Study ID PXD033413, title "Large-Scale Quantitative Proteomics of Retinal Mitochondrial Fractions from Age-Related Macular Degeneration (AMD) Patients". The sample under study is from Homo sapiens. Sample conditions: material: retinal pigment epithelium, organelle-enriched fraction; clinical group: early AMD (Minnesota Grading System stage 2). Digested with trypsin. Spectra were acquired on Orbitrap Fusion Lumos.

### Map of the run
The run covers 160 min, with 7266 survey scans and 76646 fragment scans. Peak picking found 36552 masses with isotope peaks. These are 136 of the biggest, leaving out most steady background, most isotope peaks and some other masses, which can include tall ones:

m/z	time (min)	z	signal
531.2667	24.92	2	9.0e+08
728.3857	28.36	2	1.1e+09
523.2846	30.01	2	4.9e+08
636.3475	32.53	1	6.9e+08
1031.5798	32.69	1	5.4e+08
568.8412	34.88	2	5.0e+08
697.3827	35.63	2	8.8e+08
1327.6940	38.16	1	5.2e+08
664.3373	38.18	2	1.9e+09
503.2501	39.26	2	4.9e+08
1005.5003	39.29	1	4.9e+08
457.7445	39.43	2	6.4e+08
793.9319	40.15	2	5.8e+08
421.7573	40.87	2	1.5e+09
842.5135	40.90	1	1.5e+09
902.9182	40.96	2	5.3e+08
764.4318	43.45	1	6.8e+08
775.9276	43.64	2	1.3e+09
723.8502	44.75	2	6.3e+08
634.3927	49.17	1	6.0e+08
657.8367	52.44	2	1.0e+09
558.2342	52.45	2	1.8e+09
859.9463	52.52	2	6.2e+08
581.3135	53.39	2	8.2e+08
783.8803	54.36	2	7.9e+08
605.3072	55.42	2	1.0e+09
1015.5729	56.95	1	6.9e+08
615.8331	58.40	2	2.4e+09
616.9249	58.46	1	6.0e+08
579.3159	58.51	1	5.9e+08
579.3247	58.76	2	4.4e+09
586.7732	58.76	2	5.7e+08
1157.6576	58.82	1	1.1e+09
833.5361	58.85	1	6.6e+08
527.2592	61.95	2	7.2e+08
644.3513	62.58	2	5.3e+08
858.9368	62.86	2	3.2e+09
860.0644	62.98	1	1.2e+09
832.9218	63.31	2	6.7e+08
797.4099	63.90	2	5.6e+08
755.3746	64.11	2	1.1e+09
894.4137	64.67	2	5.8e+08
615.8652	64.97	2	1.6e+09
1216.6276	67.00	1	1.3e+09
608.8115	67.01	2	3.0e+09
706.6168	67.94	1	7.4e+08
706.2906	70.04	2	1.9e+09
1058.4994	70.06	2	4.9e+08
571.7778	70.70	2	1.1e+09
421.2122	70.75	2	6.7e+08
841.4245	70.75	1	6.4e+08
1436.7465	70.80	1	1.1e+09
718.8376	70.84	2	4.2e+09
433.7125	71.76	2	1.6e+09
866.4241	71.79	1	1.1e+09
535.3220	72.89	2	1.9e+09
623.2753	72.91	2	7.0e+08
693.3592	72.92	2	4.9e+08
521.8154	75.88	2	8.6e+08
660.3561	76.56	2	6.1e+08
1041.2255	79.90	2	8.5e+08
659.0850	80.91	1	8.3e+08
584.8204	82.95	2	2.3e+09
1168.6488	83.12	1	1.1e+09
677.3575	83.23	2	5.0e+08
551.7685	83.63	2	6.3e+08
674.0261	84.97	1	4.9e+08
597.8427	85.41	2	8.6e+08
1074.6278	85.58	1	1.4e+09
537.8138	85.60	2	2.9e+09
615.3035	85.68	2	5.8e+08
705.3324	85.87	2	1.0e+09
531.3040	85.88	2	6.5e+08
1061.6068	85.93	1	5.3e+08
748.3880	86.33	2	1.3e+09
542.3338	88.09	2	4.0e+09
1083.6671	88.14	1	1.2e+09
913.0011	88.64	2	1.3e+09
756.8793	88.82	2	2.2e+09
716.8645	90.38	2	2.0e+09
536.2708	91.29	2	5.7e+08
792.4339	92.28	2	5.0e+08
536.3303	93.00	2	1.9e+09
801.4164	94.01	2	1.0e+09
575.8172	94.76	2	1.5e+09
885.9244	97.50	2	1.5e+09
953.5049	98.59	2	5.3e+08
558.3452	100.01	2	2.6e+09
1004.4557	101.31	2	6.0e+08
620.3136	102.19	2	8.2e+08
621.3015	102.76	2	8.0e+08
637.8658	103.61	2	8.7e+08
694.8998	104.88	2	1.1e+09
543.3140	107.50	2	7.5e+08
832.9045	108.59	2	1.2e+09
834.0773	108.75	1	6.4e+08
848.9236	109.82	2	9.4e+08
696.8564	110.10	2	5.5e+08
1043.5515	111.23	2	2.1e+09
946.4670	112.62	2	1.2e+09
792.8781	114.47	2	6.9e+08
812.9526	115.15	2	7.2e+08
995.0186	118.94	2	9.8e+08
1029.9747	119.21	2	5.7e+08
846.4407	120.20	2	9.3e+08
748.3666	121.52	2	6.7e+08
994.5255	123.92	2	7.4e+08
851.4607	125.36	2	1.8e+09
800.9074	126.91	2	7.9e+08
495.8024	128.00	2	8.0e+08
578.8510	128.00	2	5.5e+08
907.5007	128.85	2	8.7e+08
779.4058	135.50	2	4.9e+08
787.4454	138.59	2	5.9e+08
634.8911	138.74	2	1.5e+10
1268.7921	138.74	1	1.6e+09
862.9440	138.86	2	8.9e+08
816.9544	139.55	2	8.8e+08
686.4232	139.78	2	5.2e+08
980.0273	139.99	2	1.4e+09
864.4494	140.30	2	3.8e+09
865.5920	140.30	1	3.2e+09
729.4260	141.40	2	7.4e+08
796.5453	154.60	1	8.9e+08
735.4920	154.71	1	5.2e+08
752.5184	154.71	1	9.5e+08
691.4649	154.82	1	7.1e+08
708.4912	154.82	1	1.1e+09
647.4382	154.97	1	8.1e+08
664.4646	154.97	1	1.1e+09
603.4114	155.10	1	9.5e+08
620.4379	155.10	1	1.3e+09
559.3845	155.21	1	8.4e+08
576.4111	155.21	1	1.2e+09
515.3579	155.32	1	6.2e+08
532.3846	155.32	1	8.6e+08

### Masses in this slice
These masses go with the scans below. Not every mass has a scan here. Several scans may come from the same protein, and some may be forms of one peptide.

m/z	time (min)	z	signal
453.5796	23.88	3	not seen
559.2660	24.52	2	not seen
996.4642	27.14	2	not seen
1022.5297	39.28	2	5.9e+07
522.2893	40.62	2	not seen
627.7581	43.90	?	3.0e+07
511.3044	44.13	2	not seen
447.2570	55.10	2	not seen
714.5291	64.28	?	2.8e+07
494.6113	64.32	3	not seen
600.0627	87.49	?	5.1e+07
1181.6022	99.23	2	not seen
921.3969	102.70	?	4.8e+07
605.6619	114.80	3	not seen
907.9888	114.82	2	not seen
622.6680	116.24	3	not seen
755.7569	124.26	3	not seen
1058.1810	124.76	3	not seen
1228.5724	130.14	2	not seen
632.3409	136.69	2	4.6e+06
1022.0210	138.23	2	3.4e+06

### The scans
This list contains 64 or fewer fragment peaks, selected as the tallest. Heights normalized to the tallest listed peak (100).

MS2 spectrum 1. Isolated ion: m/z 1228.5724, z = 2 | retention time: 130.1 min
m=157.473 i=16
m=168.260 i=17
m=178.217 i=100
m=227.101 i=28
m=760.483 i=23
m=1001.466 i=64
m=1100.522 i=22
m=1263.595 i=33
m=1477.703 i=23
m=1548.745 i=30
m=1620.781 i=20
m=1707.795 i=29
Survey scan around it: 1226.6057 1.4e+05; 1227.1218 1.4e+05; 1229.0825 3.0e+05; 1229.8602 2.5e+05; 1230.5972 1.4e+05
Interpretation: VNPEYFSAADVYVPDEWEVAR
Match confidence: 90%
From: Insulin-like growth factor 1 receptor (IGF1R, P08069)
Peak assignments: 227.101 is int PE, 1001.466 is y8, 1100.522 is y9, 1263.595 is y10, 1477.703 is y12, 1548.745 is y13

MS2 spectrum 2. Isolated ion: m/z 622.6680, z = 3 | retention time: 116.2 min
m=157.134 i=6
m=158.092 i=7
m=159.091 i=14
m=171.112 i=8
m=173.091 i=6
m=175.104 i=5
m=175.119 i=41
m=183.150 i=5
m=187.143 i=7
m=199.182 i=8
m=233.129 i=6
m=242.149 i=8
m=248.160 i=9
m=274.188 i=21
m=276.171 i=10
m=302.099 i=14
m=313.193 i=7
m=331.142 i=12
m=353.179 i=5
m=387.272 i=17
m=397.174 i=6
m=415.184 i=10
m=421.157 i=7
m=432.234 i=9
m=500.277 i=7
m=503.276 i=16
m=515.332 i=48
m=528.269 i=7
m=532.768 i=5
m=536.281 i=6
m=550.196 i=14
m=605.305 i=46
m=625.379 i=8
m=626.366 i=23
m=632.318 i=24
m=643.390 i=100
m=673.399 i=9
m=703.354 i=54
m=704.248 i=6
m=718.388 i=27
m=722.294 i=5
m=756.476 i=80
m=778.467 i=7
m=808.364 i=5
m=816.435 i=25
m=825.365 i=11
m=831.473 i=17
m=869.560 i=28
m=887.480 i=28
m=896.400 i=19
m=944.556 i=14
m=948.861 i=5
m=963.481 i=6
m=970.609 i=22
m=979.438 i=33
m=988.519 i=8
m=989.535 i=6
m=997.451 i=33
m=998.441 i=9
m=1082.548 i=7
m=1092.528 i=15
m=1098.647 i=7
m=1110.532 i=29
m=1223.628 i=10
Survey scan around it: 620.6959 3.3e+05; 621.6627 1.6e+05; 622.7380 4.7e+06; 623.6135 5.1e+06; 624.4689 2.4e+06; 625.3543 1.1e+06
Interpretation: KFPYC[+57.0215]EATLLQQLVR
Match confidence: 99%
From: Ankyrin repeat and MYND domain-containing protein 2 (ANKMY2, Q8IV38)
Peak assignments: 158.092 is y1-NH3, 173.091 is int AT, 175.119 is y1, 242.149 is int LQ, 274.188 is y2, 276.171 is b2, 387.272 is y3, 421.157 is int PYC[+57.0215], 515.332 is y4, 536.281 is b4, 550.196 is int PYC[+57.0215]E, 626.366 is y5-NH3, 643.390 is y5, 756.476 is y6, 825.365 is b6, 869.560 is y7, 896.400 is b7, 970.609 is y8, 979.438 is b8-H2O, 997.451 is b8, 1092.528 is b9-H2O, 1110.532 is b9, 1223.628 is b10
Probable co-eluting peptide: AVC[+57.0215]MLSNTTAIAEAWAR (3+, m/z 622.30): 171.112 is b2, 331.142 is b3, 432.234 is y3, 503.276 is y4, 632.318 is y5, 703.354 is y6, 816.435 is y7, 887.480 is y8, 988.519 is y9

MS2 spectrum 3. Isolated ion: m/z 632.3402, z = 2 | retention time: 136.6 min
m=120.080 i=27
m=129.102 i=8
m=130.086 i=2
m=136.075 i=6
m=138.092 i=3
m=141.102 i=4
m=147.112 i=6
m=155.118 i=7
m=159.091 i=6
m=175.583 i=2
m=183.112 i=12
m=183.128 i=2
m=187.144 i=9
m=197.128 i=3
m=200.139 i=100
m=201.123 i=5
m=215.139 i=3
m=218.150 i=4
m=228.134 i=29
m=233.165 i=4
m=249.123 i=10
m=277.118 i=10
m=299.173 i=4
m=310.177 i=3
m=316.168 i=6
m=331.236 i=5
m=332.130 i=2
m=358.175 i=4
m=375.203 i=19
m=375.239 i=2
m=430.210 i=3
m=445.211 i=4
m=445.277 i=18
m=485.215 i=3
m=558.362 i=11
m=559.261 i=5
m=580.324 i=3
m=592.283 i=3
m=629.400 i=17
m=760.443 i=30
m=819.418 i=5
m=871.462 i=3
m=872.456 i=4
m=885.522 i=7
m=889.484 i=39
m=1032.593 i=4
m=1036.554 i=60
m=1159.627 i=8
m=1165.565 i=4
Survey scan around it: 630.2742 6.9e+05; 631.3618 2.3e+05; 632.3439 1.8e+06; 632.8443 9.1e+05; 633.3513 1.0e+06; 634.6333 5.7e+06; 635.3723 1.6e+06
Interpretation: NLFEMAINLAK
Match confidence: 99%
From: Vacuolar protein sorting-associated protein 11 homolog (VPS11, Q9H270)
Peak assignments: 120.080 is imm F, 129.102 is y1-H2O, 130.086 is y1-NH3, 147.112 is y1, 200.139 is a2, 201.123 is y2-NH3, 218.150 is y2, 228.134 is b2, 249.123 is int FE-CO, 277.118 is int FE, 299.173 is int AIN, 316.168 is int MAI, 331.236 is y3, 332.130 is int EMA, 358.175 is b3-NH3, 375.203 is b3, 430.210 is int MAIN, 445.211 is int EMAI, 445.277 is y4, 558.362 is y5, 629.400 is y6, 760.443 is y7, 819.418 is b7, 871.462 is y8-H2O, 872.456 is y8-NH3, 889.484 is y8, 1036.554 is y9

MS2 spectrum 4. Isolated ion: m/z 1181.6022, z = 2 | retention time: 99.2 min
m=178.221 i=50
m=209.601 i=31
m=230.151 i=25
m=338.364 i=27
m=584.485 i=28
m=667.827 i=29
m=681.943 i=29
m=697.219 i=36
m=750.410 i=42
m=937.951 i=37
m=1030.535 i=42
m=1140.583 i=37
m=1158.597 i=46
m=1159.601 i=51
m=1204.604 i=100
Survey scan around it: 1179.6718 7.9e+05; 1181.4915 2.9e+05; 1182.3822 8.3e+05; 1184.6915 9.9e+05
Interpretation: KLDEDSLTKQPEEVFDVLEK
Match confidence: 60%
From: Serine/threonine-protein kinase 4 (STK4, Q13043), if the peptide is right
Peak assignments: 230.151 is int TK, 937.951 is b16²⁺, 1030.535 is b9, 1140.583 is b10-H2O, 1158.597 is b10, 1159.601 is b10 isotope, 1204.604 is y10

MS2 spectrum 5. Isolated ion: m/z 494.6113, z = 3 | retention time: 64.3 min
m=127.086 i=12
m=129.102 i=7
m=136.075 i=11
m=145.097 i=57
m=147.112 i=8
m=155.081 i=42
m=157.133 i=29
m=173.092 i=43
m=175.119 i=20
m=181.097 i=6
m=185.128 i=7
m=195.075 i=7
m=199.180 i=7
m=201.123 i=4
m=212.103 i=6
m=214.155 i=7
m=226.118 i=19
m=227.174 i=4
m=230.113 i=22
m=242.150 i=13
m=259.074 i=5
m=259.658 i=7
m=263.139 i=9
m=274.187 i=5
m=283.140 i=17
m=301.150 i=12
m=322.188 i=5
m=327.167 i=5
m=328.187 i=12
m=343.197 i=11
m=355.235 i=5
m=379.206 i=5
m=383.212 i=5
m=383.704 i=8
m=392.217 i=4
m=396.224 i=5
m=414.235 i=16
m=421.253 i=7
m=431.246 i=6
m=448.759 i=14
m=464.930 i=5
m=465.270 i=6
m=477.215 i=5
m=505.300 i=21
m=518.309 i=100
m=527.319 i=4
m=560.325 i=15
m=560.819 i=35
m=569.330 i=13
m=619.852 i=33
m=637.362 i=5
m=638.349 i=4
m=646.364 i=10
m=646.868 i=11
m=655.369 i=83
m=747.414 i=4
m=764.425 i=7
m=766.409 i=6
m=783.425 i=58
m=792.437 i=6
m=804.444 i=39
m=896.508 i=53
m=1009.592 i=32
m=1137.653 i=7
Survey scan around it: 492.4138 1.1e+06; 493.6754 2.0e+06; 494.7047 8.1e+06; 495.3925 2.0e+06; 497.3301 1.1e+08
Interpretation: ATATQLLQHPFVR
Match confidence: 99%
From: Serine/threonine-protein kinase 4 (STK4, Q13043)
Peak assignments: 145.097 is a2, 155.081 is b2-H2O, 173.092 is b2, 175.119 is y1, 199.180 is int LL-CO, 212.103 is int TQ-H2O, 214.155 is int QL-CO, 226.118 is b3-H2O, 227.174 is int LL, 230.113 is int TQ, 242.150 is int QL, 259.658 is y4²⁺, 274.187 is y2, 283.140 is int ATQ-H2O, 301.150 is int ATQ, 327.167 is b4-H2O, 328.187 is y5²⁺, 343.197 is int TQL, 355.235 is int QLL, 379.206 is int LQH, 383.704 is y6-NH3²⁺, 392.217 is y6²⁺, 414.235 is int ATQL, 421.253 is y3, 448.759 is y7²⁺, 505.300 is y8²⁺, 518.309 is y4, 560.819 is y9-NH3²⁺, 569.330 is y9²⁺, 619.852 is y10²⁺, 646.364 is y11-H2O²⁺, 646.868 is y11-H2O²⁺ isotope, 655.369 is y5, 783.425 is y6, 896.508 is y7, 1009.592 is y8, 1137.653 is y9

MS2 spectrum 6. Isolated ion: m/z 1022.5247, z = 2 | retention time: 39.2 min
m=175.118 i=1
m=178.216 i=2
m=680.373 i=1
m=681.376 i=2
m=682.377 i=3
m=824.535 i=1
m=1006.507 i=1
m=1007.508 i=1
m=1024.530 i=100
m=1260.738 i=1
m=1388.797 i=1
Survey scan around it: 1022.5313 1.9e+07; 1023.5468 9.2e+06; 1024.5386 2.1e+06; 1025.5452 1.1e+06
Interpretation: unidentified

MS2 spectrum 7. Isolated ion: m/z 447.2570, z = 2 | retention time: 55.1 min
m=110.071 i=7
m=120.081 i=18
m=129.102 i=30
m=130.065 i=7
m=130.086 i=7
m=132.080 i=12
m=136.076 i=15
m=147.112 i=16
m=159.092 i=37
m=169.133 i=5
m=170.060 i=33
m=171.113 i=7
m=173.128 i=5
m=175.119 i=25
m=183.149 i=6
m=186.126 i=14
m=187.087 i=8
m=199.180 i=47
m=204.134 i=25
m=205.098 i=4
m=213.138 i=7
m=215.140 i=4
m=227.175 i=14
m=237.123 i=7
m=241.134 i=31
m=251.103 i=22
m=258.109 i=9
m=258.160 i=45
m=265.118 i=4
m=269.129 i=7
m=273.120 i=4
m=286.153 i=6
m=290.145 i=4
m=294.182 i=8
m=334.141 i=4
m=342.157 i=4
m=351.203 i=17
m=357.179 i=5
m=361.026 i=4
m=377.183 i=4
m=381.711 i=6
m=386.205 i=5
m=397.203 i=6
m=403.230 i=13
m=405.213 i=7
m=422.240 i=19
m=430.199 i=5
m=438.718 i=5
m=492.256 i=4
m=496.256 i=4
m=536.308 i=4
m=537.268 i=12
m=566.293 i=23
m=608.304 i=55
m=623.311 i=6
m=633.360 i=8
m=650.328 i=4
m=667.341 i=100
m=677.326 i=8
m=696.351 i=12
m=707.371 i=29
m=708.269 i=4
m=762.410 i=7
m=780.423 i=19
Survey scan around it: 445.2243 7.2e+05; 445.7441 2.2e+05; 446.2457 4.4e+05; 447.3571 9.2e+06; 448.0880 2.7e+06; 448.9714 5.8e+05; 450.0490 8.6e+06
Interpretation: LLTYLDR
Match confidence: 99%
From: NBAS subunit of NRZ tethering complex (NBAS, A2RRP1)
Peak assignments: 136.076 is imm Y, 175.119 is y1, 199.180 is a2, 227.175 is b2, 273.120 is y2-NH3, 290.145 is y2, 381.711 is y6-H2O²⁺, 386.205 is y3-NH3, 403.230 is y3, 566.293 is y4, 667.341 is y5, 762.410 is y6-H2O, 780.423 is y6
Probable co-eluting peptide: WVADAFGK (2+, m/z 447.23): 147.112 is y1, 204.134 is y2, 286.153 is b2, 351.203 is y3, 422.240 is y4, 537.268 is y5, 608.304 is y6, 707.371 is y7

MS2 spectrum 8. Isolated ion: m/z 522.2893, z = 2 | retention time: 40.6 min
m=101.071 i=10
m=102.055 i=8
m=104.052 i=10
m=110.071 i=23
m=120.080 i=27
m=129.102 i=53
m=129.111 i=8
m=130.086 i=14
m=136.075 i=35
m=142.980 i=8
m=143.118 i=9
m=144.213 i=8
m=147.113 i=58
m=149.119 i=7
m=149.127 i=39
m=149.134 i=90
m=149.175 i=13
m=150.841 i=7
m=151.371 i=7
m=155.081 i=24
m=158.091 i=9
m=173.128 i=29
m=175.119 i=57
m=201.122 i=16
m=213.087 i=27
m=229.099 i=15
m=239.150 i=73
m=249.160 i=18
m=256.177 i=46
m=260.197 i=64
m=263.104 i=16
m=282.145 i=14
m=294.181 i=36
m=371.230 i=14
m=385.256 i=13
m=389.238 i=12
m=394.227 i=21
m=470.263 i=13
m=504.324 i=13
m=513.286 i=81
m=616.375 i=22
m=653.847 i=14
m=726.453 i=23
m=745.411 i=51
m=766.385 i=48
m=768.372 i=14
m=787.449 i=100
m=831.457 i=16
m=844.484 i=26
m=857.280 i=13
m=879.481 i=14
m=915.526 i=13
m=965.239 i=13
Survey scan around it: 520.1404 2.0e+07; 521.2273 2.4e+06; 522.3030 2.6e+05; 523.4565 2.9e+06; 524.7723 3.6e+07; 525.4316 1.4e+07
Interpretation: QAVENIELK
Match confidence: 99%
From: Ribosomal protein uL3-like (RPL3L, Q92901)
Peak assignments: 101.071 is a1, 102.055 is imm E, 129.102 is y1-H2O, 130.086 is y1-NH3, 147.113 is y1, 260.197 is y2, 282.145 is b3-NH3, 371.230 is y3-H2O, 389.238 is y3, 470.263 is int NIEL, 513.286 is precursor-H2O²⁺, 616.375 is y5, 745.411 is y6, 766.385 is b7-H2O, 844.484 is y7, 915.526 is y8

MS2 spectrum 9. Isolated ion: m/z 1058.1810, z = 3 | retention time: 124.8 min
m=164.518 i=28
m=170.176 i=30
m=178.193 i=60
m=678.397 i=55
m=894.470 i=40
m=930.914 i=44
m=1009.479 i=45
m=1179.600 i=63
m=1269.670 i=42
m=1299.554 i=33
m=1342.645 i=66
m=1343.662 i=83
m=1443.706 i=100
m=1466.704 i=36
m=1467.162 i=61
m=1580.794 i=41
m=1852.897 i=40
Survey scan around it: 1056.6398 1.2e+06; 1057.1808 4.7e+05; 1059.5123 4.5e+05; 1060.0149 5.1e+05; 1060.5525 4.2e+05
Interpretation: KIESEEYEEALSLAHTYGLDTDLVYQR
Match confidence: 90%
From: NBAS subunit of NRZ tethering complex (NBAS, A2RRP1)
Peak assignments: 678.397 is y5, 894.470 is y7, 1009.479 is y8, 1179.600 is y10, 1342.645 is y11, 1443.706 is y12, 1580.794 is y13

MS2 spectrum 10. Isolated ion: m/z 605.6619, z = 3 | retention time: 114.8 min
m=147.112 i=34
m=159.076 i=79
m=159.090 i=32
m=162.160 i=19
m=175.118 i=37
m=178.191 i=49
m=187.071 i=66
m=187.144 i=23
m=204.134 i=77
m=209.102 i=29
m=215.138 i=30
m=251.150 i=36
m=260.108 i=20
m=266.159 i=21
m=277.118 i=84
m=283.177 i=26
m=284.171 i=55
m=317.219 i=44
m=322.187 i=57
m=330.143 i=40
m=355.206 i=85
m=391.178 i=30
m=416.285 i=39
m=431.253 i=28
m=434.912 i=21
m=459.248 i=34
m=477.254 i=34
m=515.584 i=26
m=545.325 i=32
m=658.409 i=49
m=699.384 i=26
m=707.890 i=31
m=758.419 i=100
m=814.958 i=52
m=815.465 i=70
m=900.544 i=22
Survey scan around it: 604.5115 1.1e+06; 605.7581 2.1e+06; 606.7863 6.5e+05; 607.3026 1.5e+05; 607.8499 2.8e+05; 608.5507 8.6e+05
Interpretation: GELTQEEKELLEVIGK
Match confidence: 99%
From: Ankyrin repeat and MYND domain-containing protein 2 (ANKMY2, Q8IV38)
Peak assignments: 147.112 is y1, 159.076 is a2, 187.071 is b2, 187.144 is int LT-CO, 204.134 is y2, 215.138 is int LT, 317.219 is y3, 416.285 is y4, 545.325 is y5, 658.409 is y6, 699.384 is y12-NH3²⁺, 707.890 is y12²⁺, 758.419 is y13²⁺, 814.958 is y14²⁺, 815.465 is y14²⁺ isotope, 900.544 is y8

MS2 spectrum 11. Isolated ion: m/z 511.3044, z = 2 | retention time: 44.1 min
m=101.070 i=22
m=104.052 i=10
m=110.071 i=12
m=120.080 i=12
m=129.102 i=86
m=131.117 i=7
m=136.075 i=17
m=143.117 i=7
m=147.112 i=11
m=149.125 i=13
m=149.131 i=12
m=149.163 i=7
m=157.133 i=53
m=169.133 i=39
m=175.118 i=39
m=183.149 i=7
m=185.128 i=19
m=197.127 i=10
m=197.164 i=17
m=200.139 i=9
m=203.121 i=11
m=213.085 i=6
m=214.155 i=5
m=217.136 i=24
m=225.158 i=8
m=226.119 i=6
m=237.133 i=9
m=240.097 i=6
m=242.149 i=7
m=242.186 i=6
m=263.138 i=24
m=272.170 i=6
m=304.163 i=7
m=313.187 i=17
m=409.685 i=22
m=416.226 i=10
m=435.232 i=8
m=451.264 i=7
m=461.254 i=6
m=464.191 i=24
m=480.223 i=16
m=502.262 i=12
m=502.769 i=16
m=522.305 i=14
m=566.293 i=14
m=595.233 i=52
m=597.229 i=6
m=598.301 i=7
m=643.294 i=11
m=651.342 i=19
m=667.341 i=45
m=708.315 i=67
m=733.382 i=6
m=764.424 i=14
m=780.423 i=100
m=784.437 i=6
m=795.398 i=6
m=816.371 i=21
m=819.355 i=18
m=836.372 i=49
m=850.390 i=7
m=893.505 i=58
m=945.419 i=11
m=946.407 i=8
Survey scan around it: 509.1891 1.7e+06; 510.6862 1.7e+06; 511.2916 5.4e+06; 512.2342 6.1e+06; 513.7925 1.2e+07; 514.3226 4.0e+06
Relative to scan 7, this peptide measures about 128.09 Da heavier. Recurring here: that scan's y1, y4, y5 and y6.
Interpretation: KLLTYLDR
Match confidence: 99%
From: NBAS subunit of NRZ tethering complex (NBAS, A2RRP1)
Peak assignments: 136.075 is imm Y, 175.118 is y1, 225.158 is b2-NH3, 242.186 is b2, 566.293 is y4, 667.341 is y5, 780.423 is y6, 893.505 is y7
Probable co-eluting peptide: ALQIMC[+57.0215]ER (2+, m/z 510.75): 185.128 is b2, 304.163 is y2, 313.187 is b3, 464.191 is y3, 595.233 is y4, 708.315 is y5, 836.372 is y6

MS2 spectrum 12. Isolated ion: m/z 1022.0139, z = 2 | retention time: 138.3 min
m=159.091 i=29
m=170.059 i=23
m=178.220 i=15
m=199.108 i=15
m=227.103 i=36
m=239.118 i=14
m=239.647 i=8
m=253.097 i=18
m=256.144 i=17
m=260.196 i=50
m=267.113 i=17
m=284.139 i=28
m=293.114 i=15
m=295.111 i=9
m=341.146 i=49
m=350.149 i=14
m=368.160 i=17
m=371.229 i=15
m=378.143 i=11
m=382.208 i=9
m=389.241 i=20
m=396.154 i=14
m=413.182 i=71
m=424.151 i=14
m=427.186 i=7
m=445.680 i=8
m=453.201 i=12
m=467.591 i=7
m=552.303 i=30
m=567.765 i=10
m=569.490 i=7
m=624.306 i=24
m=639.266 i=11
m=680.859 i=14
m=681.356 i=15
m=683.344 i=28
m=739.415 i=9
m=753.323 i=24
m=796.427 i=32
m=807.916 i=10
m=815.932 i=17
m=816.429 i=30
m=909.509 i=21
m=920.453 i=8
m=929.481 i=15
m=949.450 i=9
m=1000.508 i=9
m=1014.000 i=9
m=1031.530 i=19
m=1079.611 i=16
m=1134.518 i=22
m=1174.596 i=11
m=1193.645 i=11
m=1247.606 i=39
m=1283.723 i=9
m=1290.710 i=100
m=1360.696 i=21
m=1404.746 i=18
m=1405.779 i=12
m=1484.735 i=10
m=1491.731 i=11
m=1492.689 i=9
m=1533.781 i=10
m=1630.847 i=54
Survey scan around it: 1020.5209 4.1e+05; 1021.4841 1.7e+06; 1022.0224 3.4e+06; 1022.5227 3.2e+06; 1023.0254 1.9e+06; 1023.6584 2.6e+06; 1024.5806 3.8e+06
Interpretation: WPEPENPNGLILMYEIK
Match confidence: 99%
From: Insulin-like growth factor 1 receptor (IGF1R, P08069)
Peak assignments: 159.091 is imm W, 199.108 is int PE-CO, 227.103 is int PE, 256.144 is a2, 260.196 is y2, 267.113 is int MY-CO, 284.139 is b2, 293.114 is int YE, 295.111 is int MY, 341.146 is int PEN, 371.229 is y3-H2O, 382.208 is int PNGL, 389.241 is y3, 413.182 is b3, 424.151 is int MYE, 552.303 is y4, 683.344 is y5, 753.323 is b6, 796.427 is y6, 815.932 is y14²⁺, 816.429 is y14²⁺ isotope, 909.509 is y7, 920.453 is y16-NH3²⁺, 1079.611 is y9, 1134.518 is b10, 1193.645 is y10, 1247.606 is b11, 1290.710 is y11, 1360.696 is b12, 1404.746 is y12, 1491.731 is b13, 1533.781 is y13, 1630.847 is y14

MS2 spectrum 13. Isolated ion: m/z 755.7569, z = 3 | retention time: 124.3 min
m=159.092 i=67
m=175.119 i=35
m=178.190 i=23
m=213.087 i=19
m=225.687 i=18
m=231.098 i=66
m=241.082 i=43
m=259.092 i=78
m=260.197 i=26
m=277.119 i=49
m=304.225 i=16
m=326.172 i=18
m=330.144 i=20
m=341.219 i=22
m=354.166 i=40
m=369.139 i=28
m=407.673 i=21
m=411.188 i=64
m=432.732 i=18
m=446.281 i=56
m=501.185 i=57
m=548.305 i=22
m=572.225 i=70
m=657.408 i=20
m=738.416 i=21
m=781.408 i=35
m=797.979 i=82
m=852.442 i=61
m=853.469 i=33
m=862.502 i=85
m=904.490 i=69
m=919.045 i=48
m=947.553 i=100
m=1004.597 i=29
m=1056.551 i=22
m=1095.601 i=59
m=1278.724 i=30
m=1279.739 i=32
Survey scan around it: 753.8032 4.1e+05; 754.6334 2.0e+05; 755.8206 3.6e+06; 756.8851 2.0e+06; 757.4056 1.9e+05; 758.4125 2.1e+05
Interpretation: EELGLEGQLILRPSNGIWIK
Match confidence: 90%
From: Cytochrome P450 4V2 (CYP4V2, Q6ZWL3)
Peak assignments: 159.092 is imm W, 231.098 is a2, 241.082 is b2-H2O, 259.092 is b2, 260.197 is y2, 354.166 is b3-H2O, 411.188 is b4-H2O, 446.281 is y3, 797.979 is y14²⁺, 862.502 is y15²⁺, 919.045 is y16²⁺, 947.553 is y17²⁺

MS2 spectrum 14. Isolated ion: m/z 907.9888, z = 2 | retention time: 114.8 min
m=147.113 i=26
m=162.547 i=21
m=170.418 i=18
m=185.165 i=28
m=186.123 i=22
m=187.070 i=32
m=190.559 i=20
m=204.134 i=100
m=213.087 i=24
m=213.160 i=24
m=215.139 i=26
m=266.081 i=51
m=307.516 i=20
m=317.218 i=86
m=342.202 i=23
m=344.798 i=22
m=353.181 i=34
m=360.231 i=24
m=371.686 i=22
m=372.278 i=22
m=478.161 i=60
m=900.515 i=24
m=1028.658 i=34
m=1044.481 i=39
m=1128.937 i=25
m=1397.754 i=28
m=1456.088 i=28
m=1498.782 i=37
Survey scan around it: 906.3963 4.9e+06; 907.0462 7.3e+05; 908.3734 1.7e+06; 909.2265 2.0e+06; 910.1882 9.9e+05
The same neutral mass as scan 10, in a different charge state and at about the same time. Recurring here: scan 10's b2, y1, y2 and y3.
Interpretation: GELTQEEKELLEVIGK
Match confidence: 90%
From: Ankyrin repeat and MYND domain-containing protein 2 (ANKMY2, Q8IV38)
Peak assignments: 147.113 is y1, 186.123 is y2-H2O, 187.070 is b2, 204.134 is y2, 317.218 is y3, 342.202 is int LEV, 1044.481 is b9, 1397.754 is y12-NH3

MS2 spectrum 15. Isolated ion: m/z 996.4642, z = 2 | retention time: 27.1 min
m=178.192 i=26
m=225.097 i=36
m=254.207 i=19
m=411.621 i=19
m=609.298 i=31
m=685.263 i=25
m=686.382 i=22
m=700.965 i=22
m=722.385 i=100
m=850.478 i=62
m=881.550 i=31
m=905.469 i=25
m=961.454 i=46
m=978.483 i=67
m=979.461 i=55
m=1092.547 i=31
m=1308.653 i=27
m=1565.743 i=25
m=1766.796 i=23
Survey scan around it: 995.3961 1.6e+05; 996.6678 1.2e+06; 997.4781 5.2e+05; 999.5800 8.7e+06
Interpretation: SHMAEESKNEYAAQLQR
Match confidence: 90%
From: Cdc42-interacting protein 4 (TRIP10, Q15642)
Peak assignments: 225.097 is b2, 685.263 is b6, 686.382 is y6, 961.454 is y8-NH3, 978.483 is y8, 1092.547 is y9, 1565.743 is y13

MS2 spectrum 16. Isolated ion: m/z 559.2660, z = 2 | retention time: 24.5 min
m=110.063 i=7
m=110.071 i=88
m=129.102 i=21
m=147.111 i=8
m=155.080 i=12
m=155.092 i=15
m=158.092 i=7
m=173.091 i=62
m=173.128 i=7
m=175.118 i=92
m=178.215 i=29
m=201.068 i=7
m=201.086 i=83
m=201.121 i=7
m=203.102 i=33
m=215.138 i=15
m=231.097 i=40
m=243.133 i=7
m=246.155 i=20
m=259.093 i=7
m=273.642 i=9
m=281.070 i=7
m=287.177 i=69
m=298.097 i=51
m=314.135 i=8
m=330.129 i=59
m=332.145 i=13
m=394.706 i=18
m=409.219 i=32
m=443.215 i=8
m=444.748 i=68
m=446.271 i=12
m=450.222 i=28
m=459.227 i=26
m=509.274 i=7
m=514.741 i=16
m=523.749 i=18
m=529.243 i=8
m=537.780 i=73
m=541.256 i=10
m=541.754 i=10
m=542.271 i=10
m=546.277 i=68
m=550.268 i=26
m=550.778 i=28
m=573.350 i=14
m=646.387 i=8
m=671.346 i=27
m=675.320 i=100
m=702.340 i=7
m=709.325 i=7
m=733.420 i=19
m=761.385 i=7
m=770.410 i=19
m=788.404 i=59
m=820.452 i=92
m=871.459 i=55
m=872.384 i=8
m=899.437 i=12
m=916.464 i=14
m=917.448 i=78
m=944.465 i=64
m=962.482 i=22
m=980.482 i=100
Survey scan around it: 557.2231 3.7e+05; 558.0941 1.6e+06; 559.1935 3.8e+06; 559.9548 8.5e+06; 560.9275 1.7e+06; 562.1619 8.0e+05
Interpretation: AEEIEHYAR
Match confidence: 99%
From: NBAS subunit of NRZ tethering complex (NBAS, A2RRP1)
Peak assignments: 110.071 is imm H, 158.092 is y1-NH3, 173.091 is a2, 175.118 is y1, 201.086 is b2, 215.138 is int EI-CO, 231.097 is int EE-CO, 243.133 is int EI, 246.155 is y2, 259.093 is int EE, 273.642 is y4²⁺, 330.129 is b3, 394.706 is y6²⁺, 409.219 is y3, 443.215 is b4, 450.222 is y7-H2O²⁺, 459.227 is y7²⁺, 514.741 is y8-H2O²⁺, 523.749 is y8²⁺, 546.277 is y4, 675.320 is y5, 788.404 is y6, 872.384 is b7, 899.437 is y7-H2O, 917.448 is y7

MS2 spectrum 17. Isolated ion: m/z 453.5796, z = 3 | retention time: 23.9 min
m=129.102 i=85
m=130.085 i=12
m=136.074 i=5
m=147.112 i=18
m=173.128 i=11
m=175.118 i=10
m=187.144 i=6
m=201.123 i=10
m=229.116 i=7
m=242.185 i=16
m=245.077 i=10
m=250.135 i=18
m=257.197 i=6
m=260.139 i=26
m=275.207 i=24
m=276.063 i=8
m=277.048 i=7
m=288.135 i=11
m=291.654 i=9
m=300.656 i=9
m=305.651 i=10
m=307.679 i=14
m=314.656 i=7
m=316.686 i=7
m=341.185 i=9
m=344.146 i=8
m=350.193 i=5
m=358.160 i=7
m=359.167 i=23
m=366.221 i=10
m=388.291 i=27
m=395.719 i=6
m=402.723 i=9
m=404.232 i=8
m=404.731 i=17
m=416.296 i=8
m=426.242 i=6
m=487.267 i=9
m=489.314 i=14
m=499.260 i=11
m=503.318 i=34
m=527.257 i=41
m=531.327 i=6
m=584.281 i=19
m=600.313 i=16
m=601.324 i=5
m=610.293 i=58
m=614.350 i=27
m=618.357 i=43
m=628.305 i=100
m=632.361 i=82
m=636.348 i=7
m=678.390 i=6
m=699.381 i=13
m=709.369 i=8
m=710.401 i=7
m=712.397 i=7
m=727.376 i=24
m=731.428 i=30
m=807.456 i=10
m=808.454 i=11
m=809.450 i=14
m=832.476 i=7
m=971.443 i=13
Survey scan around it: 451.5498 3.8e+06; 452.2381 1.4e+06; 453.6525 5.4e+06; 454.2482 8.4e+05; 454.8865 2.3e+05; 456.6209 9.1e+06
Interpretation: SDRPATVEDLKK
Match confidence: 99%
From: Cytochrome P450 4V2 (CYP4V2, Q6ZWL3)
Peak assignments: 129.102 is y1-H2O, 130.085 is y1-NH3, 147.112 is y1, 173.128 is int TV-CO, 201.123 is int TV, 229.116 is int VE, 242.185 is int LK, 245.077 is int ED, 257.197 is y2-H2O, 275.207 is y2, 305.651 is b6-H2O²⁺, 307.679 is y5-H2O²⁺, 314.656 is b6²⁺, 316.686 is y5²⁺, 344.146 is int VED, 358.160 is int EDL, 359.167 is b3, 366.221 is y6²⁺, 388.291 is y3, 426.242 is int RPAT, 499.260 is a5, 503.318 is y4, 527.257 is b5, 600.313 is a6, 610.293 is b6-H2O, 614.350 is y5-H2O, 628.305 is b6, 632.361 is y5, 636.348 is y11²⁺, 699.381 is a7, 709.369 is b7-H2O, 727.376 is b7, 731.428 is y6, 832.476 is y7, 971.443 is b9

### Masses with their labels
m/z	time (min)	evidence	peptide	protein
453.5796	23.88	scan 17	SDRPATVEDLKK	CYP4V2
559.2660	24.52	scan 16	AEEIEHYAR	NBAS
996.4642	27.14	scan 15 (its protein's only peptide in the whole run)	SHMAEESKNEYAAQLQR	TRIP10 (rests on one peptide)
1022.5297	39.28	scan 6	not assigned	-
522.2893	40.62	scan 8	QAVENIELK	RPL3L
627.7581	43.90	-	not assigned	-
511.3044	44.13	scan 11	KLLTYLDR	NBAS
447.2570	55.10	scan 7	LLTYLDR	NBAS
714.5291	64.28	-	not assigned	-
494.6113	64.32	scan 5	ATATQLLQHPFVR	STK4
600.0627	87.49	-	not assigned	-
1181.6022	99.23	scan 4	KLDEDSLTKQPEEVFDVLEK (uncertain)	STK4, if the peptide is right
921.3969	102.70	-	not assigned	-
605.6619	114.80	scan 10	GELTQEEKELLEVIGK	ANKMY2
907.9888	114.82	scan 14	GELTQEEKELLEVIGK	ANKMY2
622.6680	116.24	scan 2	KFPYC[+57.0215]EATLLQQLVR	ANKMY2
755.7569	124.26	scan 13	EELGLEGQLILRPSNGIWIK	CYP4V2
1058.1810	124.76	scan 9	KIESEEYEEALSLAHTYGLDTDLVYQR	NBAS
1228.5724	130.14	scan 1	VNPEYFSAADVYVPDEWEVAR	IGF1R
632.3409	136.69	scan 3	NLFEMAINLAK	VPS11
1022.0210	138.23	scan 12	WPEPENPNGLILMYEIK	IGF1R

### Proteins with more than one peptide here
- Scans 1 and 12: 2 peptides of Insulin-like growth factor 1 receptor (IGF1R, P08069). These scans cover residues 852-868 and 976-996 of its 1367 residues.
- Scans 2, 10 and 14: 2 peptides of Ankyrin repeat and MYND domain-containing protein 2 (ANKMY2, Q8IV38). These scans cover residues 7-22 and 273-287 of its 441 residues.
- Scans 7, 9, 11 and 16: 4 peptides of NBAS subunit of NRZ tethering complex (NBAS, A2RRP1). These scans cover residues 533-559, 687-694 and 850-858 of its 2371 residues.
- Scans 13 and 17: 2 peptides of Cytochrome P450 4V2 (CYP4V2, Q6ZWL3). These scans cover residues 366-377 and 497-516 of its 525 residues.